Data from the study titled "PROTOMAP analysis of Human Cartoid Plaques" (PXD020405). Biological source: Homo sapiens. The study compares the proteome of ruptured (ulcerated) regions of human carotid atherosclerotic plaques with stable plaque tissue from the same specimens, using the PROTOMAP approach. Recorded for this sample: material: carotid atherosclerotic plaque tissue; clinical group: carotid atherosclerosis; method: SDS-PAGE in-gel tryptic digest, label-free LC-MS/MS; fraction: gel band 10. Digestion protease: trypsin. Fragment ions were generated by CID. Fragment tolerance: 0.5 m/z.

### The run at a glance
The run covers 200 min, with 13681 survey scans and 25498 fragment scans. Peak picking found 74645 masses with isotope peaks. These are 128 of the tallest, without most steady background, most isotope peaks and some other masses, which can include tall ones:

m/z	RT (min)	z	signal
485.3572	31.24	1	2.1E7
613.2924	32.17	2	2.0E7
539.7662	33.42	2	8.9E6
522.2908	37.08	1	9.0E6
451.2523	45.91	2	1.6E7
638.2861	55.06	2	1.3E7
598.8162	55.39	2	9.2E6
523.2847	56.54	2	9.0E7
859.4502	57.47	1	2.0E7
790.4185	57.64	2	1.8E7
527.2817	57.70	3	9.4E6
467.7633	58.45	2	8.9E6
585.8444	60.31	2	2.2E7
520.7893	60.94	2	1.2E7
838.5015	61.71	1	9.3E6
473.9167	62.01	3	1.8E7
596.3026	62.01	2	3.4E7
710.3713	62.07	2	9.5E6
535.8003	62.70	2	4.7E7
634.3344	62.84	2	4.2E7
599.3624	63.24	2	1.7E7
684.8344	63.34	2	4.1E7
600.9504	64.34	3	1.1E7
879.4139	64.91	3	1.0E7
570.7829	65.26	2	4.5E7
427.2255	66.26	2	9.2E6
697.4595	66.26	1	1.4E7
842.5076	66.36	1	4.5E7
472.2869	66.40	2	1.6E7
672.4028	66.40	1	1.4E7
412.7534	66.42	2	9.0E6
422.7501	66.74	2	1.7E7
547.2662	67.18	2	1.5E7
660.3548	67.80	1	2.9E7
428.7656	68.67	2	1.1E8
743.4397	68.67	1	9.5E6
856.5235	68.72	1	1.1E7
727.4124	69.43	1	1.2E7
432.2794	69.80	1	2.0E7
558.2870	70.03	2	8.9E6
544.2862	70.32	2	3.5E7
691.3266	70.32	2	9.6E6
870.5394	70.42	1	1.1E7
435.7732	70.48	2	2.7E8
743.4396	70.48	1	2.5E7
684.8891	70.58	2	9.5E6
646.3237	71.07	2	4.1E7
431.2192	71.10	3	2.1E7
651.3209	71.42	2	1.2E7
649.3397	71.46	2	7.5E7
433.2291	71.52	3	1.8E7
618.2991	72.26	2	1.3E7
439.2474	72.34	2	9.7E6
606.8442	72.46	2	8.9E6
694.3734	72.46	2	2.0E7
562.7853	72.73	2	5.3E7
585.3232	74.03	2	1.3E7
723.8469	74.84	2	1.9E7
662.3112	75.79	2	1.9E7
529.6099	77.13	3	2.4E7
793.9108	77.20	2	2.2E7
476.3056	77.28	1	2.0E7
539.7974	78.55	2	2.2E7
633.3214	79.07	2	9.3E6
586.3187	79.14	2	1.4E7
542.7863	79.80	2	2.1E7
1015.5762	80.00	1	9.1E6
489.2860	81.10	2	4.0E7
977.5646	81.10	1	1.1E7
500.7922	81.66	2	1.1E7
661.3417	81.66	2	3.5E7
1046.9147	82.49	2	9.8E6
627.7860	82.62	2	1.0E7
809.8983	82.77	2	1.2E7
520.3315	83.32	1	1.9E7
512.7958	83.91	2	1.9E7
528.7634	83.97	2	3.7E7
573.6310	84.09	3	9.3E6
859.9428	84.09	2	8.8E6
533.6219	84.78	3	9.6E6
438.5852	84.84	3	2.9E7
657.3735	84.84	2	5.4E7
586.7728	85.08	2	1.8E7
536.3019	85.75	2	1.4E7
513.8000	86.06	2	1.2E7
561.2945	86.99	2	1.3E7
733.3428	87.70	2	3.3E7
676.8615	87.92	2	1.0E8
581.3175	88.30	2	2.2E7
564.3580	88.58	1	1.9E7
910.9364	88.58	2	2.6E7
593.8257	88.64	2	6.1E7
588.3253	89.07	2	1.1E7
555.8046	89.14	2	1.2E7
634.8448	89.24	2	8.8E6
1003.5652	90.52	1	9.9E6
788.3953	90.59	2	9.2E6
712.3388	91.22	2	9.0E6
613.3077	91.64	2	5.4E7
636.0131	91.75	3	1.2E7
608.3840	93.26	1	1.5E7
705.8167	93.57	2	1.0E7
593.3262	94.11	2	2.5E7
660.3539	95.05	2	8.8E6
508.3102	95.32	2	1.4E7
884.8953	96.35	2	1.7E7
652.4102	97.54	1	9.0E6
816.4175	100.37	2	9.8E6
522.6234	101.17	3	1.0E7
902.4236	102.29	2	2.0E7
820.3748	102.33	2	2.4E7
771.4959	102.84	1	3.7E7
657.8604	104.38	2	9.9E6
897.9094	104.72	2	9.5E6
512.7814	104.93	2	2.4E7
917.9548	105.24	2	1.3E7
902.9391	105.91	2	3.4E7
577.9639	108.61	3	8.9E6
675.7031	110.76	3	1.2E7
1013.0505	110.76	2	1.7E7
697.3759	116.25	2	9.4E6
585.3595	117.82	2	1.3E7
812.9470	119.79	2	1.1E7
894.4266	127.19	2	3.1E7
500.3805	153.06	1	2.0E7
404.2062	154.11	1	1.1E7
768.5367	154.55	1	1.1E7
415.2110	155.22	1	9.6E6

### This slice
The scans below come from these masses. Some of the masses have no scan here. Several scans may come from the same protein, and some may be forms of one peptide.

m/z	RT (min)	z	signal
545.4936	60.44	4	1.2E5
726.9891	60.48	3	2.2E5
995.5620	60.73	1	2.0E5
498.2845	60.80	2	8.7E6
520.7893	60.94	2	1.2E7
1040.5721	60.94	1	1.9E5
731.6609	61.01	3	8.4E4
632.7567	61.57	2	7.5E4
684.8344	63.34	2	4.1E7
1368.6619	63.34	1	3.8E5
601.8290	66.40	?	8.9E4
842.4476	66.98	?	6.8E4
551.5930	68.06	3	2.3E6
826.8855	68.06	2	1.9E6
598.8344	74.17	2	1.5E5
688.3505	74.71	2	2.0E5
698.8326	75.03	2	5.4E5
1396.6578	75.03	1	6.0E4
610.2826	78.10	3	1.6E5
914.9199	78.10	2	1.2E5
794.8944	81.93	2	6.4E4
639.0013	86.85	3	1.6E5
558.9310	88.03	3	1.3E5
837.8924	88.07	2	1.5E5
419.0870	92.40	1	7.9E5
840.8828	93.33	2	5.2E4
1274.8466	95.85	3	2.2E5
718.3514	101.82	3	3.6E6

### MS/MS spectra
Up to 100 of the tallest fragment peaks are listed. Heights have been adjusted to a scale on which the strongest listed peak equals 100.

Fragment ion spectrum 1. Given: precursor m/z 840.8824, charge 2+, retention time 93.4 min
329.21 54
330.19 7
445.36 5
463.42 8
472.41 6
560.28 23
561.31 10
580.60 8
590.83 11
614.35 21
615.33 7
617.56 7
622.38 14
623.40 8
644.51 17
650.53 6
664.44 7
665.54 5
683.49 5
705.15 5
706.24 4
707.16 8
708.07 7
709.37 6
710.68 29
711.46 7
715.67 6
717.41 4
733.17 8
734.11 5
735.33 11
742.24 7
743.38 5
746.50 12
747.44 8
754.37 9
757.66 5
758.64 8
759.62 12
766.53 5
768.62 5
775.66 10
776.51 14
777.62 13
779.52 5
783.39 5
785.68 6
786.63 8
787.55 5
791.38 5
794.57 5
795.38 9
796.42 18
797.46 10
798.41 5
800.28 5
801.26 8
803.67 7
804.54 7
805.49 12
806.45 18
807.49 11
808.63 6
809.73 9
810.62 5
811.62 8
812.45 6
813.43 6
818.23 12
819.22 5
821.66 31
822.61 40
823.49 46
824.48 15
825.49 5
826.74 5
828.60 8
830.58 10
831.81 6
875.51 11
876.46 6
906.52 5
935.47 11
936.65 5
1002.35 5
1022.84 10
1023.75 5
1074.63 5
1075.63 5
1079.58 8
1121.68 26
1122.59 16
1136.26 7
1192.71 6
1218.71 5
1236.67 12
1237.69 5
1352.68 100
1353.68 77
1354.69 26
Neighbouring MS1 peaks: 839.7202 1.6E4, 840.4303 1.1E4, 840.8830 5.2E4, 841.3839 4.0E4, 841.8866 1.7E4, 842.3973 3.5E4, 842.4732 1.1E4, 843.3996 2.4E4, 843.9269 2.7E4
Matched peaks:
- 329.21: y3
- 445.36: b3
- 560.28: b4
- 561.31: b4+i
- 617.56: b5
- 717.41: y7-H2O
- 735.33: y7
- 746.50: b6
- 806.45: y8
- 807.49: y8+i
- 875.51: b7
- 876.46: b7+i
- 935.47: y9
- 936.65: y9+i
- 1074.63: b10
- 1121.68: y11
- 1122.59: y11+i
- 1236.67: y12
- 1352.68: b12
- 1353.68: b12+i
Suggested sequence: [Formyl]-IFRDGEEAGAYDGPR
ID confidence: 50%
Also possible: another sequence or form - 50%

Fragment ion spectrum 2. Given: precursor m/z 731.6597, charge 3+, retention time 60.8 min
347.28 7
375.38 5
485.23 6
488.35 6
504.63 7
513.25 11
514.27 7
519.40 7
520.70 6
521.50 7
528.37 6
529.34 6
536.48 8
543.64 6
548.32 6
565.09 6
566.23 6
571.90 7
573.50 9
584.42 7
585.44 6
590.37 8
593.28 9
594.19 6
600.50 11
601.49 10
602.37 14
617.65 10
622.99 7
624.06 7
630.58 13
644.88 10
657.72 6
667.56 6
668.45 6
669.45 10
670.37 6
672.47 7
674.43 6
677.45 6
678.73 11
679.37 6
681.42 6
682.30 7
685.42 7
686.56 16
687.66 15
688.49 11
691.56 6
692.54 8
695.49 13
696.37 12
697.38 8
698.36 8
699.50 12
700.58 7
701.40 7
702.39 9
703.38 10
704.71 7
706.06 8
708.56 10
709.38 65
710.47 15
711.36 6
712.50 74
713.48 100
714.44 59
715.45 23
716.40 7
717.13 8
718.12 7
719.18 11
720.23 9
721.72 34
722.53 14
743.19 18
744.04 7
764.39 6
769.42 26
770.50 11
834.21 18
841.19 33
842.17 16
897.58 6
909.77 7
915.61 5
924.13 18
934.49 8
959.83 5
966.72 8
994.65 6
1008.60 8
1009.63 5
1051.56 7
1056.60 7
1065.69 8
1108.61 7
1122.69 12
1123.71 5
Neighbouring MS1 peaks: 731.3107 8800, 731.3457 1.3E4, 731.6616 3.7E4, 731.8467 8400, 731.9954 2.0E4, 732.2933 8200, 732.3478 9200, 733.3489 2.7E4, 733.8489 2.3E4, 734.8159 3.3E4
Matched peaks:
- 347.28: y3
- 513.25: b4
- 590.37: y6
- 593.28: b11(2+) or b5-NH3
- 630.58: y12(2+)
- 644.88: y18(3+)
- 709.38: b6
- 710.47: b6+i
- 743.19: y14(2+)
- 764.39: y7
- 841.19: y16(2+)
- 924.13: b17(2+)
- 934.49: b8
- 966.72: y18(2+)
- 1008.60: y9
- 1009.63: y9+i
- 1122.69: y11
- 1123.71: y11+i
Suggested sequence: TC[Carbamidomethyl]NHPVPQHGGPFC[Propionamide]AGDATR
ID confidence: 90%
Also possible: -

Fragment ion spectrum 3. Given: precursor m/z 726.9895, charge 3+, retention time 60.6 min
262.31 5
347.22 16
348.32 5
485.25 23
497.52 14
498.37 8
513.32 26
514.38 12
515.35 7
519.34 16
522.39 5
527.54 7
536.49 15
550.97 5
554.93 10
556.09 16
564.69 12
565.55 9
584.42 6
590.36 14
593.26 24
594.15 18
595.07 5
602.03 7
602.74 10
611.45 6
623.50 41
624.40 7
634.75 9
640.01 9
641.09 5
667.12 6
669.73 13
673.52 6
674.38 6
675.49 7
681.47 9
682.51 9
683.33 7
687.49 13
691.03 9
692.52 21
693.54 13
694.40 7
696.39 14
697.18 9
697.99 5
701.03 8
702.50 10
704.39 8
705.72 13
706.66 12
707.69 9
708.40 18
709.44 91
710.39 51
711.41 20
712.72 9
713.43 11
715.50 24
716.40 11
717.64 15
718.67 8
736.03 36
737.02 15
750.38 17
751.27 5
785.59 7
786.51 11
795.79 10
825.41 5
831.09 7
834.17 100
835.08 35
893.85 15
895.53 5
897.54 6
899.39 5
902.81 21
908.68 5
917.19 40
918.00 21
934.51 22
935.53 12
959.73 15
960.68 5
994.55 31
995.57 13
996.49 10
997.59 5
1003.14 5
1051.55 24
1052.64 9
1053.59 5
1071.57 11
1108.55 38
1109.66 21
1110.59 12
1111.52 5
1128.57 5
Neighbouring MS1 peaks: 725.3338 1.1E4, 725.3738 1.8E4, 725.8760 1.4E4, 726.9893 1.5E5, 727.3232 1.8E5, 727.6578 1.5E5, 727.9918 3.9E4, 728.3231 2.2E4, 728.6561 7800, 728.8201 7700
Relative to scan 2, the neutral mass is about 14.01 Da lighter. Shared peaks include that scan's b4, b6, b8, y3 and y6. Moved by the same mass, divided by the ion's charge: that scan's b17(2+) to 917.19, y7 to 750.38, y9 to 994.55, y11 to 1108.55, y12(2+) to 623.50.
Matched peaks:
- 262.31: b2
- 347.22: y3
- 513.32: b4
- 514.38: b4+i
- 519.34: y5
- 536.49: b9(2+)
- 554.93: y11(2+)
- 590.36: y6
- 593.26: b5-NH3 or b11(2+)
- 623.50: y12(2+)
- 687.49: y13(2+)
- 709.44: b6
- 710.39: b6+i
- 715.50: b13(2+)
- 736.03: y14(2+)
- 750.38: y7
- 751.27: y7+i
- 785.59: y15(2+)
- 831.09: b15(2+)
- 834.17: y16(2+)
- 897.54: y8
- 902.81: y17(2+)
- 917.19: b17(2+)
- 934.51: b8
- 935.53: b8+i
- 959.73: y18(2+)
- 994.55: y9
- 995.57: y9+i
- 1003.14: b19(2+)
- 1051.55: y10
- 1052.64: y10+i
- 1071.57: b9
- 1108.55: y11
- 1109.66: y11+i
- 1128.57: b10
Suggested sequence: TC[Carbamidomethyl]NHPVPQHGGPFC[Carbamidomethyl]AGDATR
ID confidence: 99%
Also possible: -

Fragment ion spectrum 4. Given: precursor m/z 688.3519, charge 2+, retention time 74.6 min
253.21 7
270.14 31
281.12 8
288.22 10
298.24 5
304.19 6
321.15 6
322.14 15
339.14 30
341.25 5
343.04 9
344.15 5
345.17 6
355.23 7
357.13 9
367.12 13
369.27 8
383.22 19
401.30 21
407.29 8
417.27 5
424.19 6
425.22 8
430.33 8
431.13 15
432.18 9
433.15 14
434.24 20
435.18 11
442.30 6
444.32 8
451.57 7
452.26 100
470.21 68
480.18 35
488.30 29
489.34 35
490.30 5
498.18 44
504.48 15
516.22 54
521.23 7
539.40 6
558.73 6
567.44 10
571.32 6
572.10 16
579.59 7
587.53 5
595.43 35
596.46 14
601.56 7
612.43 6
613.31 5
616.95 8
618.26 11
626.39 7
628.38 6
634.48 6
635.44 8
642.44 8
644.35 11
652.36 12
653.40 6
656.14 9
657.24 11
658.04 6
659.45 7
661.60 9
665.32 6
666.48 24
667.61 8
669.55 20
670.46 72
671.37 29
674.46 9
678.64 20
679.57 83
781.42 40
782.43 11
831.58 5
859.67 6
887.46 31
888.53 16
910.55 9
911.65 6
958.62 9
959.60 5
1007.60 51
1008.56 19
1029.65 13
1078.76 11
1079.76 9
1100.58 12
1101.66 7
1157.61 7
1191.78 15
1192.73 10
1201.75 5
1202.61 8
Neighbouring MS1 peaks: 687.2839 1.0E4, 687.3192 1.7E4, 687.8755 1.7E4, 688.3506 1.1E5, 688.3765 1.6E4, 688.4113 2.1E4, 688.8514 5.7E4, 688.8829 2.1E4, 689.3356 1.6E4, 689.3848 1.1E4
Matched peaks:
- 270.14: a2
- 281.12: b2-NH3
- 298.24: b2
- 341.25: a3
- 369.27: b3
- 401.30: y4-NH3
- 489.34: y5
- 490.30: y5+i
- 504.48: y9(2+)
- 567.44: a5
- 595.43: b5
- 618.26: y6
- 679.57: precursor-H2O(2+)
- 781.42: y7
- 782.43: y7+i
- 887.46: b7
- 888.53: b7+i
- 910.55: y8
- 911.65: y8+i
- 958.62: b8
- 959.60: b8+i
- 1007.60: y9
- 1008.56: y9+i
- 1029.65: b9
- 1100.58: b10
- 1101.66: b10+i
- 1191.78: y11
- 1192.73: y11+i
- 1201.75: b11
Suggested sequence: [Formyl]-RLAPEYEAAATR
ID confidence: 80%
Also possible: another sequence or form - 20%

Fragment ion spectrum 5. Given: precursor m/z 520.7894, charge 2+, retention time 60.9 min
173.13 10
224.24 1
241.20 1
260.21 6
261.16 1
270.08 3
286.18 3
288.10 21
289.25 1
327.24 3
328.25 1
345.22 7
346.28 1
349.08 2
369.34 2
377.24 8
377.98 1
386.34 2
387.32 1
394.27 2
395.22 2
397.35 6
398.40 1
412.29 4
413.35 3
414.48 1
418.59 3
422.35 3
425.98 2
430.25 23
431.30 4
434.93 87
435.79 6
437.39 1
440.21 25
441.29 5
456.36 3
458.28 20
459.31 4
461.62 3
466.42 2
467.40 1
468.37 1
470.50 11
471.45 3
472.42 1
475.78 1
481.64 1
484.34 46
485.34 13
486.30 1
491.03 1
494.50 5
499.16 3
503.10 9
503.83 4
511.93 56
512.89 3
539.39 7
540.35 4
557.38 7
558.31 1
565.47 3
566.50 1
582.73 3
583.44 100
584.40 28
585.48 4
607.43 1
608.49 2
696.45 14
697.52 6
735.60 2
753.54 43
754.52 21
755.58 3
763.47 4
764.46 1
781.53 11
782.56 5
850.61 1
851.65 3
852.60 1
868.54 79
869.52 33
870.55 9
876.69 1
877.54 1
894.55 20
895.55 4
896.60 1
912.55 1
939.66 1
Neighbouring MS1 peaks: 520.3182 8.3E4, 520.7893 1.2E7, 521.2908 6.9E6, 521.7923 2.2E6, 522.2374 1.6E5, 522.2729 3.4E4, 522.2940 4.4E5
Matched peaks:
- 173.13: b2
- 270.08: b3-H2O
- 288.10: b3
- 327.24: b4-H2O
- 345.22: b4
- 397.35: y3
- 398.40: y3+i
- 430.25: a5
- 434.93: y8(2+)
- 440.21: b5-H2O
- 441.29: b5-H2O+i
- 458.28: b5
- 459.31: b5+i
- 470.50: y9(2+)
- 484.34: y4
- 485.34: y4+i
- 511.93: precursor-H2O(2+)
- 539.39: b6-H2O
- 557.38: b6
- 558.31: b6+i
- 565.47: y5-H2O
- 566.50: y5-H2O+i
- 583.44: y5
- 584.40: y5+i
- 696.45: y6
- 697.52: y6+i
- 735.60: y7-H2O
- 753.54: y7
- 754.52: y7+i
- 763.47: b8-H2O
- 764.46: b8-H2O+i
- 781.53: b8
- 782.56: b8+i
- 868.54: y8
- 869.52: y8+i
- 894.55: b9
- 895.55: b9+i
Suggested sequence: TADGIVSHLK
ID confidence: 99%
Also possible: -

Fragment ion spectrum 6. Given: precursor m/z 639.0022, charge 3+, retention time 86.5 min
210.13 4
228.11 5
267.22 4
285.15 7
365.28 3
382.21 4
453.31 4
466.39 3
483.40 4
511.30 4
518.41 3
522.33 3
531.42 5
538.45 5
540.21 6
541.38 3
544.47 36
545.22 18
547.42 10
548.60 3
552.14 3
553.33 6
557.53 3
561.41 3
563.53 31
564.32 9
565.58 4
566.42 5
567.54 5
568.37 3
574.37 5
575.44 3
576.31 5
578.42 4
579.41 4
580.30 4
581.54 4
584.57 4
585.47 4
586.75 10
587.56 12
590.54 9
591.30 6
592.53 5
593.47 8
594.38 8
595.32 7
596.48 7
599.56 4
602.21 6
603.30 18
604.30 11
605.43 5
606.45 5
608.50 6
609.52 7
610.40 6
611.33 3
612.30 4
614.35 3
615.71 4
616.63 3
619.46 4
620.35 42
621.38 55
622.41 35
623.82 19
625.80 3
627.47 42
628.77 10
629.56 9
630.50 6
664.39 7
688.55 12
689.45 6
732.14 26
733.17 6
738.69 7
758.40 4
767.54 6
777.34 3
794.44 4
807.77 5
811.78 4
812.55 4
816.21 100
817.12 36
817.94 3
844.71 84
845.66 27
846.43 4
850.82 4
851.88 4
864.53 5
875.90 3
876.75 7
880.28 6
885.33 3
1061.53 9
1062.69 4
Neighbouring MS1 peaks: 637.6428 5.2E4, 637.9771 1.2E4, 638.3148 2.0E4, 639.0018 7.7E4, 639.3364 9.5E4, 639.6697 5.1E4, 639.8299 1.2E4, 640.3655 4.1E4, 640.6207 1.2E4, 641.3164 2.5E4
Matched peaks:
- 228.11: b2
- 285.15: b3
- 382.21: b4
- 540.21: b6
- 544.47: y14(3+)
- 545.22: b11-H2O(2+) or b11-NH3(2+)
- 563.53: y15(3+)
- 590.54: y9(2+) or b16(3+)
- 621.38: b7-H2O
- 688.55: y11(2+)
- 732.14: y12(2+)
- 816.21: y14(2+)
- 844.71: y15(2+)
Suggested sequence: [Formyl]-QAGPASVPLRTEEEFKK
ID confidence: 85%
Also possible: another sequence or form - 15%

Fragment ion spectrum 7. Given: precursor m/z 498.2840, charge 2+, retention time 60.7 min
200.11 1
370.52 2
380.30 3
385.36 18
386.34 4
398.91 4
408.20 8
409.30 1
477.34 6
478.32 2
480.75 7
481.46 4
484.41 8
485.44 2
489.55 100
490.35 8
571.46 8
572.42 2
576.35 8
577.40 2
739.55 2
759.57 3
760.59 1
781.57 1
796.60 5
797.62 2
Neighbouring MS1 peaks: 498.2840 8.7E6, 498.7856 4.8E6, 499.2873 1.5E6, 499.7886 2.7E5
Matched peaks:
- 370.52: y7(2+)
- 385.36: y3
- 386.34: y3+i
- 398.91: y8(2+)
- 408.20: b5-NH3
- 409.30: b5-NH3+i
- 484.41: y4
- 485.44: y4+i
- 489.55: precursor-H2O(2+)
- 571.46: y5
- 572.42: y5+i
- 739.55: y7
- 796.60: y8
- 797.62: y8+i
Suggested sequence: QAGPASVPLR
ID confidence: 99%
Also possible: -

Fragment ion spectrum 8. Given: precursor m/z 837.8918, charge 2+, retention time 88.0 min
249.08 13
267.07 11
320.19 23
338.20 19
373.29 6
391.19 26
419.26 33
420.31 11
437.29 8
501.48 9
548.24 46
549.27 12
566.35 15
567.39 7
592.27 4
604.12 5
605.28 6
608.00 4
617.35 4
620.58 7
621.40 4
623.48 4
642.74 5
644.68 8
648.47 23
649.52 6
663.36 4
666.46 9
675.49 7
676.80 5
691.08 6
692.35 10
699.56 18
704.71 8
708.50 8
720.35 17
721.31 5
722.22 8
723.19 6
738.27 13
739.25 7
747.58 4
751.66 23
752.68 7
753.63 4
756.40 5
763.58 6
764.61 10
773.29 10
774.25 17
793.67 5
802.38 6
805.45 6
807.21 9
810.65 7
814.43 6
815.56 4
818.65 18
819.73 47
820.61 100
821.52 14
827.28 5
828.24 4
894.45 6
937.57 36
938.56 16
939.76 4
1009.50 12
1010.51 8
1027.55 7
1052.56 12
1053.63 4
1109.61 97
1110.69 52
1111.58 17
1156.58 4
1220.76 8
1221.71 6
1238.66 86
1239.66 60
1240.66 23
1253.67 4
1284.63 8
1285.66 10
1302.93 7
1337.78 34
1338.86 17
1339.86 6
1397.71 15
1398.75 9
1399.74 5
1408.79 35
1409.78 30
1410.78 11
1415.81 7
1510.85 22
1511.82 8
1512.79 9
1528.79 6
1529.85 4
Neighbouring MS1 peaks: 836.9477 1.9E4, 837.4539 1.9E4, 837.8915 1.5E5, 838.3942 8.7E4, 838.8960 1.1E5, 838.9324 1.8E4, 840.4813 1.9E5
Matched peaks:
- 249.08: b2-H2O
- 267.07: b2
- 320.19: b3-H2O
- 338.20: b3
- 373.29: y3
- 419.26: b4-H2O
- 420.31: b4-H2O+i
- 437.29: b4
- 501.48: y4
- 548.24: b5-H2O
- 549.27: b5-H2O+i
- 566.35: b5
- 567.39: b5+i
- 605.28: b6-H2O
- 623.48: b6
- 648.47: y5
- 649.52: y5+i
- 720.35: b7-H2O
- 721.31: b7-H2O+i
- 738.27: b7
- 739.25: b7+i
- 763.58: y6
- 894.45: b8-H2O
- 937.57: y7
- 938.56: y7+i
- 1009.50: b9-H2O
- 1010.51: b9-H2O+i
- 1027.55: b9
- 1052.56: y8
- 1053.63: y8+i
- 1109.61: y9
- 1110.69: y9+i
- 1156.58: b10-H2O
- 1238.66: y10
- 1239.66: y10+i
- 1284.63: b11-H2O
- 1337.78: y11
- 1338.86: y11+i
- 1397.71: b12-H2O
- 1398.75: b12-H2O+i
- 1408.79: y12
- 1409.78: y12+i
- 1415.81: b12
Suggested sequence: EHAVEGDC[Propionamide]DFQLLK
ID confidence: 90%
Also possible: -

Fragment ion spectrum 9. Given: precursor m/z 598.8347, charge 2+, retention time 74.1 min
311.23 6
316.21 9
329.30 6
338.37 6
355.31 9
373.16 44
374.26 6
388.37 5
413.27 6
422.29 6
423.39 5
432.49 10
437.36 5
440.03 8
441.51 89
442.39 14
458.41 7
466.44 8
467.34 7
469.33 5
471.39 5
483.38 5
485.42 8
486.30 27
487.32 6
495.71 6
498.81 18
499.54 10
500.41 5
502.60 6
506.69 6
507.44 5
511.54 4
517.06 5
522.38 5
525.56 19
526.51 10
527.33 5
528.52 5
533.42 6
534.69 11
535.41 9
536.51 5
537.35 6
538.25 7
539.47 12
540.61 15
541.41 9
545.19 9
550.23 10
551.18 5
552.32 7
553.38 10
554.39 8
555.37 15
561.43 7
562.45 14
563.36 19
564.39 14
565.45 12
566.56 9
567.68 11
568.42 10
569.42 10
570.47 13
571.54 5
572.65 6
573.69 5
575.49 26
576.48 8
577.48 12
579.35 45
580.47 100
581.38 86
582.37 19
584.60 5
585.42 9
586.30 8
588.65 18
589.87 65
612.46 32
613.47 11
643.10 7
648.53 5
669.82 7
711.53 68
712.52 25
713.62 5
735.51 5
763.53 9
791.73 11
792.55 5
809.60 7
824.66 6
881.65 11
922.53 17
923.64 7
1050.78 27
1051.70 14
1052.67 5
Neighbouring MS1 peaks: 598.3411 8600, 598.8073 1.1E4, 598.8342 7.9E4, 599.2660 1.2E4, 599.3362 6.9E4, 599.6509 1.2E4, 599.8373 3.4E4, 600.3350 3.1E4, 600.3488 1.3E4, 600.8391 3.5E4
Matched peaks:
- 316.21: b3
- 373.16: b4
- 374.26: b4+i
- 388.37: y3
- 441.51: y8(2+)
- 486.30: b5
- 487.32: b5+i
- 507.44: y4-H2O
- 525.56: y4 or y10-H2O(2+)
- 585.42: b6
- 589.87: precursor-H2O(2+)
- 612.46: y5
- 613.47: y5+i
- 711.53: y6
- 712.52: y6+i
- 824.66: y7
- 881.65: y8
- 922.53: b9
- 923.64: b9+i
Suggested sequence: [Formyl]-TADGIVSHLKK
ID confidence: 90%
Also possible: -

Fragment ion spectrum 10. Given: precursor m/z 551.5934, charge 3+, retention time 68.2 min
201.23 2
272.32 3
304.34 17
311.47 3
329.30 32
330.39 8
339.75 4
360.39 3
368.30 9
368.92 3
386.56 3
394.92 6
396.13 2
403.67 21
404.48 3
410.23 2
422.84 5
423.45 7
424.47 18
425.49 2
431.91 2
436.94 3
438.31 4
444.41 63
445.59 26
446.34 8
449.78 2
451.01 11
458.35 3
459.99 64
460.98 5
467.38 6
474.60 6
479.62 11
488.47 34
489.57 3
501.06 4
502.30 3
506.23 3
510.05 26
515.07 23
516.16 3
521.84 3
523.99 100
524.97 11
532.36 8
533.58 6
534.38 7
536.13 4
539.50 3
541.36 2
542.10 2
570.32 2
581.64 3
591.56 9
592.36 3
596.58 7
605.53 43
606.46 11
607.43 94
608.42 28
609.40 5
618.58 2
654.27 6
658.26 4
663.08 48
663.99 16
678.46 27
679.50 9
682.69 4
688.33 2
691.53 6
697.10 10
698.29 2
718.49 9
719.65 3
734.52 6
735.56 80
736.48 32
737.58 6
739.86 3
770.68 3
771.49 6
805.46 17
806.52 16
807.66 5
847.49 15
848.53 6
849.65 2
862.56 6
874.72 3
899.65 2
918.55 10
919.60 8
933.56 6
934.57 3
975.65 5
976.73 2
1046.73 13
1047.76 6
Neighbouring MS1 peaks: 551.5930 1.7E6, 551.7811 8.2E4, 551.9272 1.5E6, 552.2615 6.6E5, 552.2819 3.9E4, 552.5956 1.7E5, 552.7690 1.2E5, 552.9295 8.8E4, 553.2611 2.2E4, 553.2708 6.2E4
Matched peaks:
- 272.32: y2
- 304.34: y5(2+)
- 329.30: y3
- 368.30: y7(2+)
- 403.67: y8(2+)
- 424.47: b7(2+)
- 444.41: y4
- 445.59: y4+i
- 451.01: b8-H2O(2+)
- 459.99: b8(2+)
- 488.47: b9(2+)
- 515.07: b10-H2O(2+)
- 523.99: b10(2+)
- 532.36: b4
- 605.53: b11(2+)
- 607.43: y5
- 608.42: y5+i
- 663.08: b12(2+)
- 678.46: y6
- 679.50: y6+i
- 697.10: y13(2+)
- 718.49: b6
- 719.65: b6+i
- 735.56: y7
- 736.48: y7+i
- 847.49: b7
- 848.53: b7+i
- 918.55: b8
- 975.65: b9
- 976.73: b9+i
- 1046.73: b10
- 1047.76: b10+i
Suggested sequence: IFRDGEEAGAYDGPR
ID confidence: 99%
Also possible: -

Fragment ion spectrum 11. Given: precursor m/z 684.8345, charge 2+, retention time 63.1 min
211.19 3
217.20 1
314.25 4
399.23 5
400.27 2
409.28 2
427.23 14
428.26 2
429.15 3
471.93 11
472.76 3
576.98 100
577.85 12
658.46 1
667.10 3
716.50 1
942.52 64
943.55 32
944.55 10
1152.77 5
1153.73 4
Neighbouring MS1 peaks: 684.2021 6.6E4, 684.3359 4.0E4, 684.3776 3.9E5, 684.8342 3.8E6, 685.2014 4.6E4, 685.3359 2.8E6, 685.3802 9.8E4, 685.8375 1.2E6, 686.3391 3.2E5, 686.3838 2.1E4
Matched peaks:
- 217.20: b2
- 314.25: b3
- 399.23: a4
- 409.28: b4-H2O
- 427.23: b4
- 428.26: b4+i
- 471.93: y9(2+)
- 576.98: y11(2+)
- 716.50: y7
- 942.52: y9
- 943.55: y9+i
- 1152.77: y11
- 1153.73: y11+i
Suggested sequence: SEPIPESNDGPVK
ID confidence: 90%
Also possible: -

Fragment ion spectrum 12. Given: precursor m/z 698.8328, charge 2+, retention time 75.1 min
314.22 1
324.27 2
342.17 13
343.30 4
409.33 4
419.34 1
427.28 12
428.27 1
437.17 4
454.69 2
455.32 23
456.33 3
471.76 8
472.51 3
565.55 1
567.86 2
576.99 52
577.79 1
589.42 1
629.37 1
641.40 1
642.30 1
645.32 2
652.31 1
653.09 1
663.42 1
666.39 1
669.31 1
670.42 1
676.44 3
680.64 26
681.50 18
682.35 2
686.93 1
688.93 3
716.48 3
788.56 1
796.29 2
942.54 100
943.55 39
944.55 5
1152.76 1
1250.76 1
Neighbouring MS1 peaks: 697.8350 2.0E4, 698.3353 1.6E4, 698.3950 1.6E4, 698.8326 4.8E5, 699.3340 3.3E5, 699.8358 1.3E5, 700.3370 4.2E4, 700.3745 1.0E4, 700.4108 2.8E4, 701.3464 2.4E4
Against scan 11, the neutral mass is about 28.00 Da heavier. The peaks in common include scan 11's y7, y9, y9(2+) and y11(2+). Shifted by that mass: that scan's b3 to 342.17, b4 to 455.32.
Matched peaks:
- 342.17: b3
- 343.30: y3
- 427.28: a4
- 437.17: b4-H2O
- 455.32: b4
- 456.33: b4+i
- 471.76: y9(2+)
- 567.86: y11-H2O(2+)
- 576.99: y11(2+)
- 663.42: b6-H2O
- 716.48: y7
- 942.54: y9
- 943.55: y9+i
Suggested sequence: [Formyl]-SEPIPESNDGPVK
ID confidence: 90%
Also possible: -

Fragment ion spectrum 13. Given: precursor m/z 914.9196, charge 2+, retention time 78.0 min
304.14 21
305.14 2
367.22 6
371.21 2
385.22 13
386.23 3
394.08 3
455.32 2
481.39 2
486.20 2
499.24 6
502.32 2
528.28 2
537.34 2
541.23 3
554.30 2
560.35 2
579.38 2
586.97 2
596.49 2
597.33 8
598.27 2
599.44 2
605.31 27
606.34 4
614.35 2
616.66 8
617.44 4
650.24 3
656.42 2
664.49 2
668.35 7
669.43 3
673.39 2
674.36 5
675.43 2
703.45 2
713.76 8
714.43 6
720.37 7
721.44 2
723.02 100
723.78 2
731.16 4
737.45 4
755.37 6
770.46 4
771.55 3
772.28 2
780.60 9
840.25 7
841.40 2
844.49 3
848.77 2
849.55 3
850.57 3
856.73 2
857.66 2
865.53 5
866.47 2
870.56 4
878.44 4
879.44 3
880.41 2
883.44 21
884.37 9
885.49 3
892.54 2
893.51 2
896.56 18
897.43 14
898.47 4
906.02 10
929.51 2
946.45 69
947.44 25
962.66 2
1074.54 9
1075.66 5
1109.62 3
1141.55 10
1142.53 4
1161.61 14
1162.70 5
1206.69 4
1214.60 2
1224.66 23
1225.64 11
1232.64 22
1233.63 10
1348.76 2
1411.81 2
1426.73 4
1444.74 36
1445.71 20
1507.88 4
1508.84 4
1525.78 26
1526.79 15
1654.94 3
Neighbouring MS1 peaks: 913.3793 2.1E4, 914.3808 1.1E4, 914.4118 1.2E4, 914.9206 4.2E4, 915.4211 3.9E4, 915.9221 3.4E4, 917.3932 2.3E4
Matched peaks:
- 304.14: y2
- 367.22: b3-H2O
- 385.22: b3
- 386.23: b3+i
- 579.38: b5-H2O
- 597.33: b5
- 598.27: b5+i
- 605.31: y4
- 606.34: y4+i
- 668.35: b6
- 669.43: b6+i
- 674.36: y11(2+)
- 720.37: y5
- 721.44: y5+i
- 723.02: y12(2+)
- 737.45: b7-H2O
- 755.37: b7
- 780.60: y13(2+)
- 844.49: y14(2+)
- 865.53: b8-H2O
- 883.44: b8
- 884.37: b8+i
- 906.02: precursor-H2O(2+)
- 946.45: y7
- 947.44: y7+i
- 962.66: b9-H2O
- 1074.54: y8
- 1075.66: y8+i
- 1109.62: b10
- 1161.61: y9
- 1162.70: y9+i
- 1206.69: b11-H2O
- 1214.60: y10-H2O
- 1224.66: b11
- 1225.64: b11+i
- 1232.64: y10
- 1233.63: y10+i
- 1426.73: y12-H2O
- 1444.74: y12
- 1445.71: y12+i
- 1508.84: b13-NH3
- 1525.78: b13
- 1526.79: b13+i
Suggested sequence: [Formyl]-IKDPDASKPEDWDER
ID confidence: 90%
Also possible: -

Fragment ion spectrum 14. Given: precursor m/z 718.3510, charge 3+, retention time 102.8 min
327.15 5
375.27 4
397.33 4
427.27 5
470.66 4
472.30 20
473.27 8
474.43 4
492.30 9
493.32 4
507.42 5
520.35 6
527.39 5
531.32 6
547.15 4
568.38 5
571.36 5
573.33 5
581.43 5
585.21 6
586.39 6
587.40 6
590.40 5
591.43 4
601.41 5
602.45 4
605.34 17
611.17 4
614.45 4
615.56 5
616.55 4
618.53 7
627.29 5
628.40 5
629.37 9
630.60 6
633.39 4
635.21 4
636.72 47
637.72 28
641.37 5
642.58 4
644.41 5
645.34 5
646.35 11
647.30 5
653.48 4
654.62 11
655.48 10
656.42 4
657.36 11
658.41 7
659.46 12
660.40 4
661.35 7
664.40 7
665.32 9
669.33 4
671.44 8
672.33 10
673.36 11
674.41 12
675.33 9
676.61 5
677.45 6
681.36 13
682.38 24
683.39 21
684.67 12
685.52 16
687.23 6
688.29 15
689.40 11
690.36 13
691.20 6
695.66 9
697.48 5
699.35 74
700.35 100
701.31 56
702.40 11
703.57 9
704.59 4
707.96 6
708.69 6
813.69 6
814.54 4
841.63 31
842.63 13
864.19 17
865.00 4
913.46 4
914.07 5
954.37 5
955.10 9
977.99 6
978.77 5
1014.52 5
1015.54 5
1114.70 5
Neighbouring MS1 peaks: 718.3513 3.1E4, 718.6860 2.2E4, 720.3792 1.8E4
Matched peaks: none made
Suggested sequence: not identified

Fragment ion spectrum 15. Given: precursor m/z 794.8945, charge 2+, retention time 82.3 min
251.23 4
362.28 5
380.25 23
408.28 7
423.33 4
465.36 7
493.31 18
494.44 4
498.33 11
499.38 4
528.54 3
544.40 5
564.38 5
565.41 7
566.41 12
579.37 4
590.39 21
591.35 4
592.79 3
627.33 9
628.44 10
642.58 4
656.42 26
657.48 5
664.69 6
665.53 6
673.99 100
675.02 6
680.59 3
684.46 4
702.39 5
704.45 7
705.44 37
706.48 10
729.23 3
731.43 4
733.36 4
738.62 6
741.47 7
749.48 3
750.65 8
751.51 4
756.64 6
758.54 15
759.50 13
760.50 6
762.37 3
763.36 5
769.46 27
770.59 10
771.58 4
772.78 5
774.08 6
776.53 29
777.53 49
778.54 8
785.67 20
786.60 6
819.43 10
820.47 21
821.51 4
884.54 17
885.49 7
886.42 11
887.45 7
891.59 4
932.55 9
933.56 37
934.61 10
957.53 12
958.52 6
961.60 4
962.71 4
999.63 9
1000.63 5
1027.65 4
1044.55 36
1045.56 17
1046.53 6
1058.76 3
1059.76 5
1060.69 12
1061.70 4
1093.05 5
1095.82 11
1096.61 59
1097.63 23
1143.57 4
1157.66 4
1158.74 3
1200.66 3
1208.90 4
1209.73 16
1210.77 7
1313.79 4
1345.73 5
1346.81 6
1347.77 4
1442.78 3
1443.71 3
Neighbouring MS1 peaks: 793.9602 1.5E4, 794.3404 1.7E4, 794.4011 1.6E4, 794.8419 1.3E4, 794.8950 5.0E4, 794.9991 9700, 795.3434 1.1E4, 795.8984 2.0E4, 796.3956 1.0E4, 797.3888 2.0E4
Matched peaks:
- 656.42: y6
- 657.48: y6+i
- 673.99: y12(2+)
- 705.44: b6
- 706.48: b6+i
- 769.46: y7
- 770.59: y7+i
- 820.47: b7
- 821.51: b7+i
- 884.54: y8
- 885.49: y8+i
- 933.56: b8
- 934.61: b8+i
- 1346.81: y12
- 1347.77: y12+i
Suggested sequence: LESM[Oxidation]EVDLSPSPIR
ID confidence: 30%
Also possible: another sequence or form - 70%

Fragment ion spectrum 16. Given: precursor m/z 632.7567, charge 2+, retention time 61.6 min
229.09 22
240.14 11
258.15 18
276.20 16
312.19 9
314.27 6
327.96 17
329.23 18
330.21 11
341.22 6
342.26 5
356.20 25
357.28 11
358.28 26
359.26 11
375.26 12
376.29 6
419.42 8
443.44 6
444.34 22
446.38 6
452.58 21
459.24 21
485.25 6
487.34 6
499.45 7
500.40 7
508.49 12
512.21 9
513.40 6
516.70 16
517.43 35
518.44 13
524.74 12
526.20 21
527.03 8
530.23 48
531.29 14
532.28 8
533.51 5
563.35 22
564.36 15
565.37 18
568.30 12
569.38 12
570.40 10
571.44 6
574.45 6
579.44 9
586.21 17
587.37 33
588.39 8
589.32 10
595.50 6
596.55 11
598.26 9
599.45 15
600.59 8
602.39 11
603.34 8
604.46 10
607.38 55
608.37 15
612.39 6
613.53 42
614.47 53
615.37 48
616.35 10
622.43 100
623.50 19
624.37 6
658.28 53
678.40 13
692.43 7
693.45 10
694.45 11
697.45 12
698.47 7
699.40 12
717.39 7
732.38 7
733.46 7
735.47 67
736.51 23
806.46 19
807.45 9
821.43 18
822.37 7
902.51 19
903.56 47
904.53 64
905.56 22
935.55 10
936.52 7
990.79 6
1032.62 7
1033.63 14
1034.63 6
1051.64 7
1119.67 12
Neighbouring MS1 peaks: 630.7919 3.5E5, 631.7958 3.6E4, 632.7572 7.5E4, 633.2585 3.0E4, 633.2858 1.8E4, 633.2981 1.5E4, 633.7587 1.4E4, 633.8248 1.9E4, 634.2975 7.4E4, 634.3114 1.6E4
Compared with scan 10, the neutral mass is about 388.26 Da lighter. Recurring here: scan 10's y3, y4, y5, y6 and y7. Moved by the same mass: that scan's b6 to 330.21 (b3 here), b7 to 459.24 (b4 here), b8 to 530.23 (b5 here), b9 to 587.37 (b6 here), b10 to 658.28 (b7 here).
Matched peaks:
- 312.19: b3-H2O
- 329.23: y3
- 330.21: b3
- 444.34: y4
- 459.24: b4
- 512.21: b5-H2O
- 530.23: b5
- 531.29: b5+i
- 587.37: b6
- 588.39: b6+i
- 589.32: y5-H2O
- 607.38: y5
- 608.37: y5+i
- 658.28: b7
- 678.40: y6
- 717.39: y7-H2O
- 735.47: y7
- 736.51: y7+i
- 806.46: y8
- 807.45: y8+i
- 821.43: b8
- 822.37: b8+i
- 935.55: y9
Suggested sequence: [Formyl]-DGEEAGAYDGPR
ID confidence: 80%
Also possible: another sequence or form - 20%

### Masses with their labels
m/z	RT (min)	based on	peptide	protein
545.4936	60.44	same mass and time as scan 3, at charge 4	TC[Carbamidomethyl]NHPVPQHGGPFC[Carbamidomethyl]AGDATR	CFP
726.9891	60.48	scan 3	TC[Carbamidomethyl]NHPVPQHGGPFC[Carbamidomethyl]AGDATR	CFP
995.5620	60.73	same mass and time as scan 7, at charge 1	QAGPASVPLR	PDIA3
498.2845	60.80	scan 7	QAGPASVPLR	PDIA3
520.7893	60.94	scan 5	TADGIVSHLK	PDIA3
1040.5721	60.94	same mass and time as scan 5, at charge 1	TADGIVSHLK	PDIA3
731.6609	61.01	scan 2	TC[Carbamidomethyl]NHPVPQHGGPFC[Propionamide]AGDATR	CFP
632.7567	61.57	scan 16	[Formyl]-DGEEAGAYDGPR (uncertain)	PDIA3, if the peptide is right
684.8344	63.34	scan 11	SEPIPESNDGPVK	PDIA3
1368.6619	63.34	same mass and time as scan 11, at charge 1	SEPIPESNDGPVK	PDIA3
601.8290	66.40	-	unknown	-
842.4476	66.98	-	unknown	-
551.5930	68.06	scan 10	IFRDGEEAGAYDGPR	PDIA3
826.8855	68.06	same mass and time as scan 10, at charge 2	IFRDGEEAGAYDGPR	PDIA3
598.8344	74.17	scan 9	[Formyl]-TADGIVSHLKK	PDIA3
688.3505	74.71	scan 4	[Formyl]-RLAPEYEAAATR (uncertain)	PDIA3, if the peptide is right
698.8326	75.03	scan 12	[Formyl]-SEPIPESNDGPVK	PDIA3
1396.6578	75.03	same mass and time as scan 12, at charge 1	[Formyl]-SEPIPESNDGPVK	PDIA3
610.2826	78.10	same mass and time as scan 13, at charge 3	[Formyl]-IKDPDASKPEDWDER	CALR
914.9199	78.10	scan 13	[Formyl]-IKDPDASKPEDWDER	CALR
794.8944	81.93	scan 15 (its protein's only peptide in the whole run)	LESM[Oxidation]EVDLSPSPIR (only a guess)	RNF212, if the peptide is right (rests on one peptide)
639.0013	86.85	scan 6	[Formyl]-QAGPASVPLRTEEEFKK	PDIA3
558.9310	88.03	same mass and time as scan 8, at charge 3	EHAVEGDC[Propionamide]DFQLLK	AHSG
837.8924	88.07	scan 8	EHAVEGDC[Propionamide]DFQLLK	AHSG
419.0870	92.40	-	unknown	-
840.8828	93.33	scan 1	[Formyl]-IFRDGEEAGAYDGPR (only a guess)	PDIA3, if the peptide is right
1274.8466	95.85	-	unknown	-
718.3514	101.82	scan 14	unknown	-

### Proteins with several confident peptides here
- Scans 5, 6, 7, 9, 10, 11 and 12: 6 peptides of Protein disulfide-isomerase A3 (PDIA3, P30101). These scans cover residues 105-147 and 367-379 of its 505 residues. Scans 1, 4 and 16 may belong here too.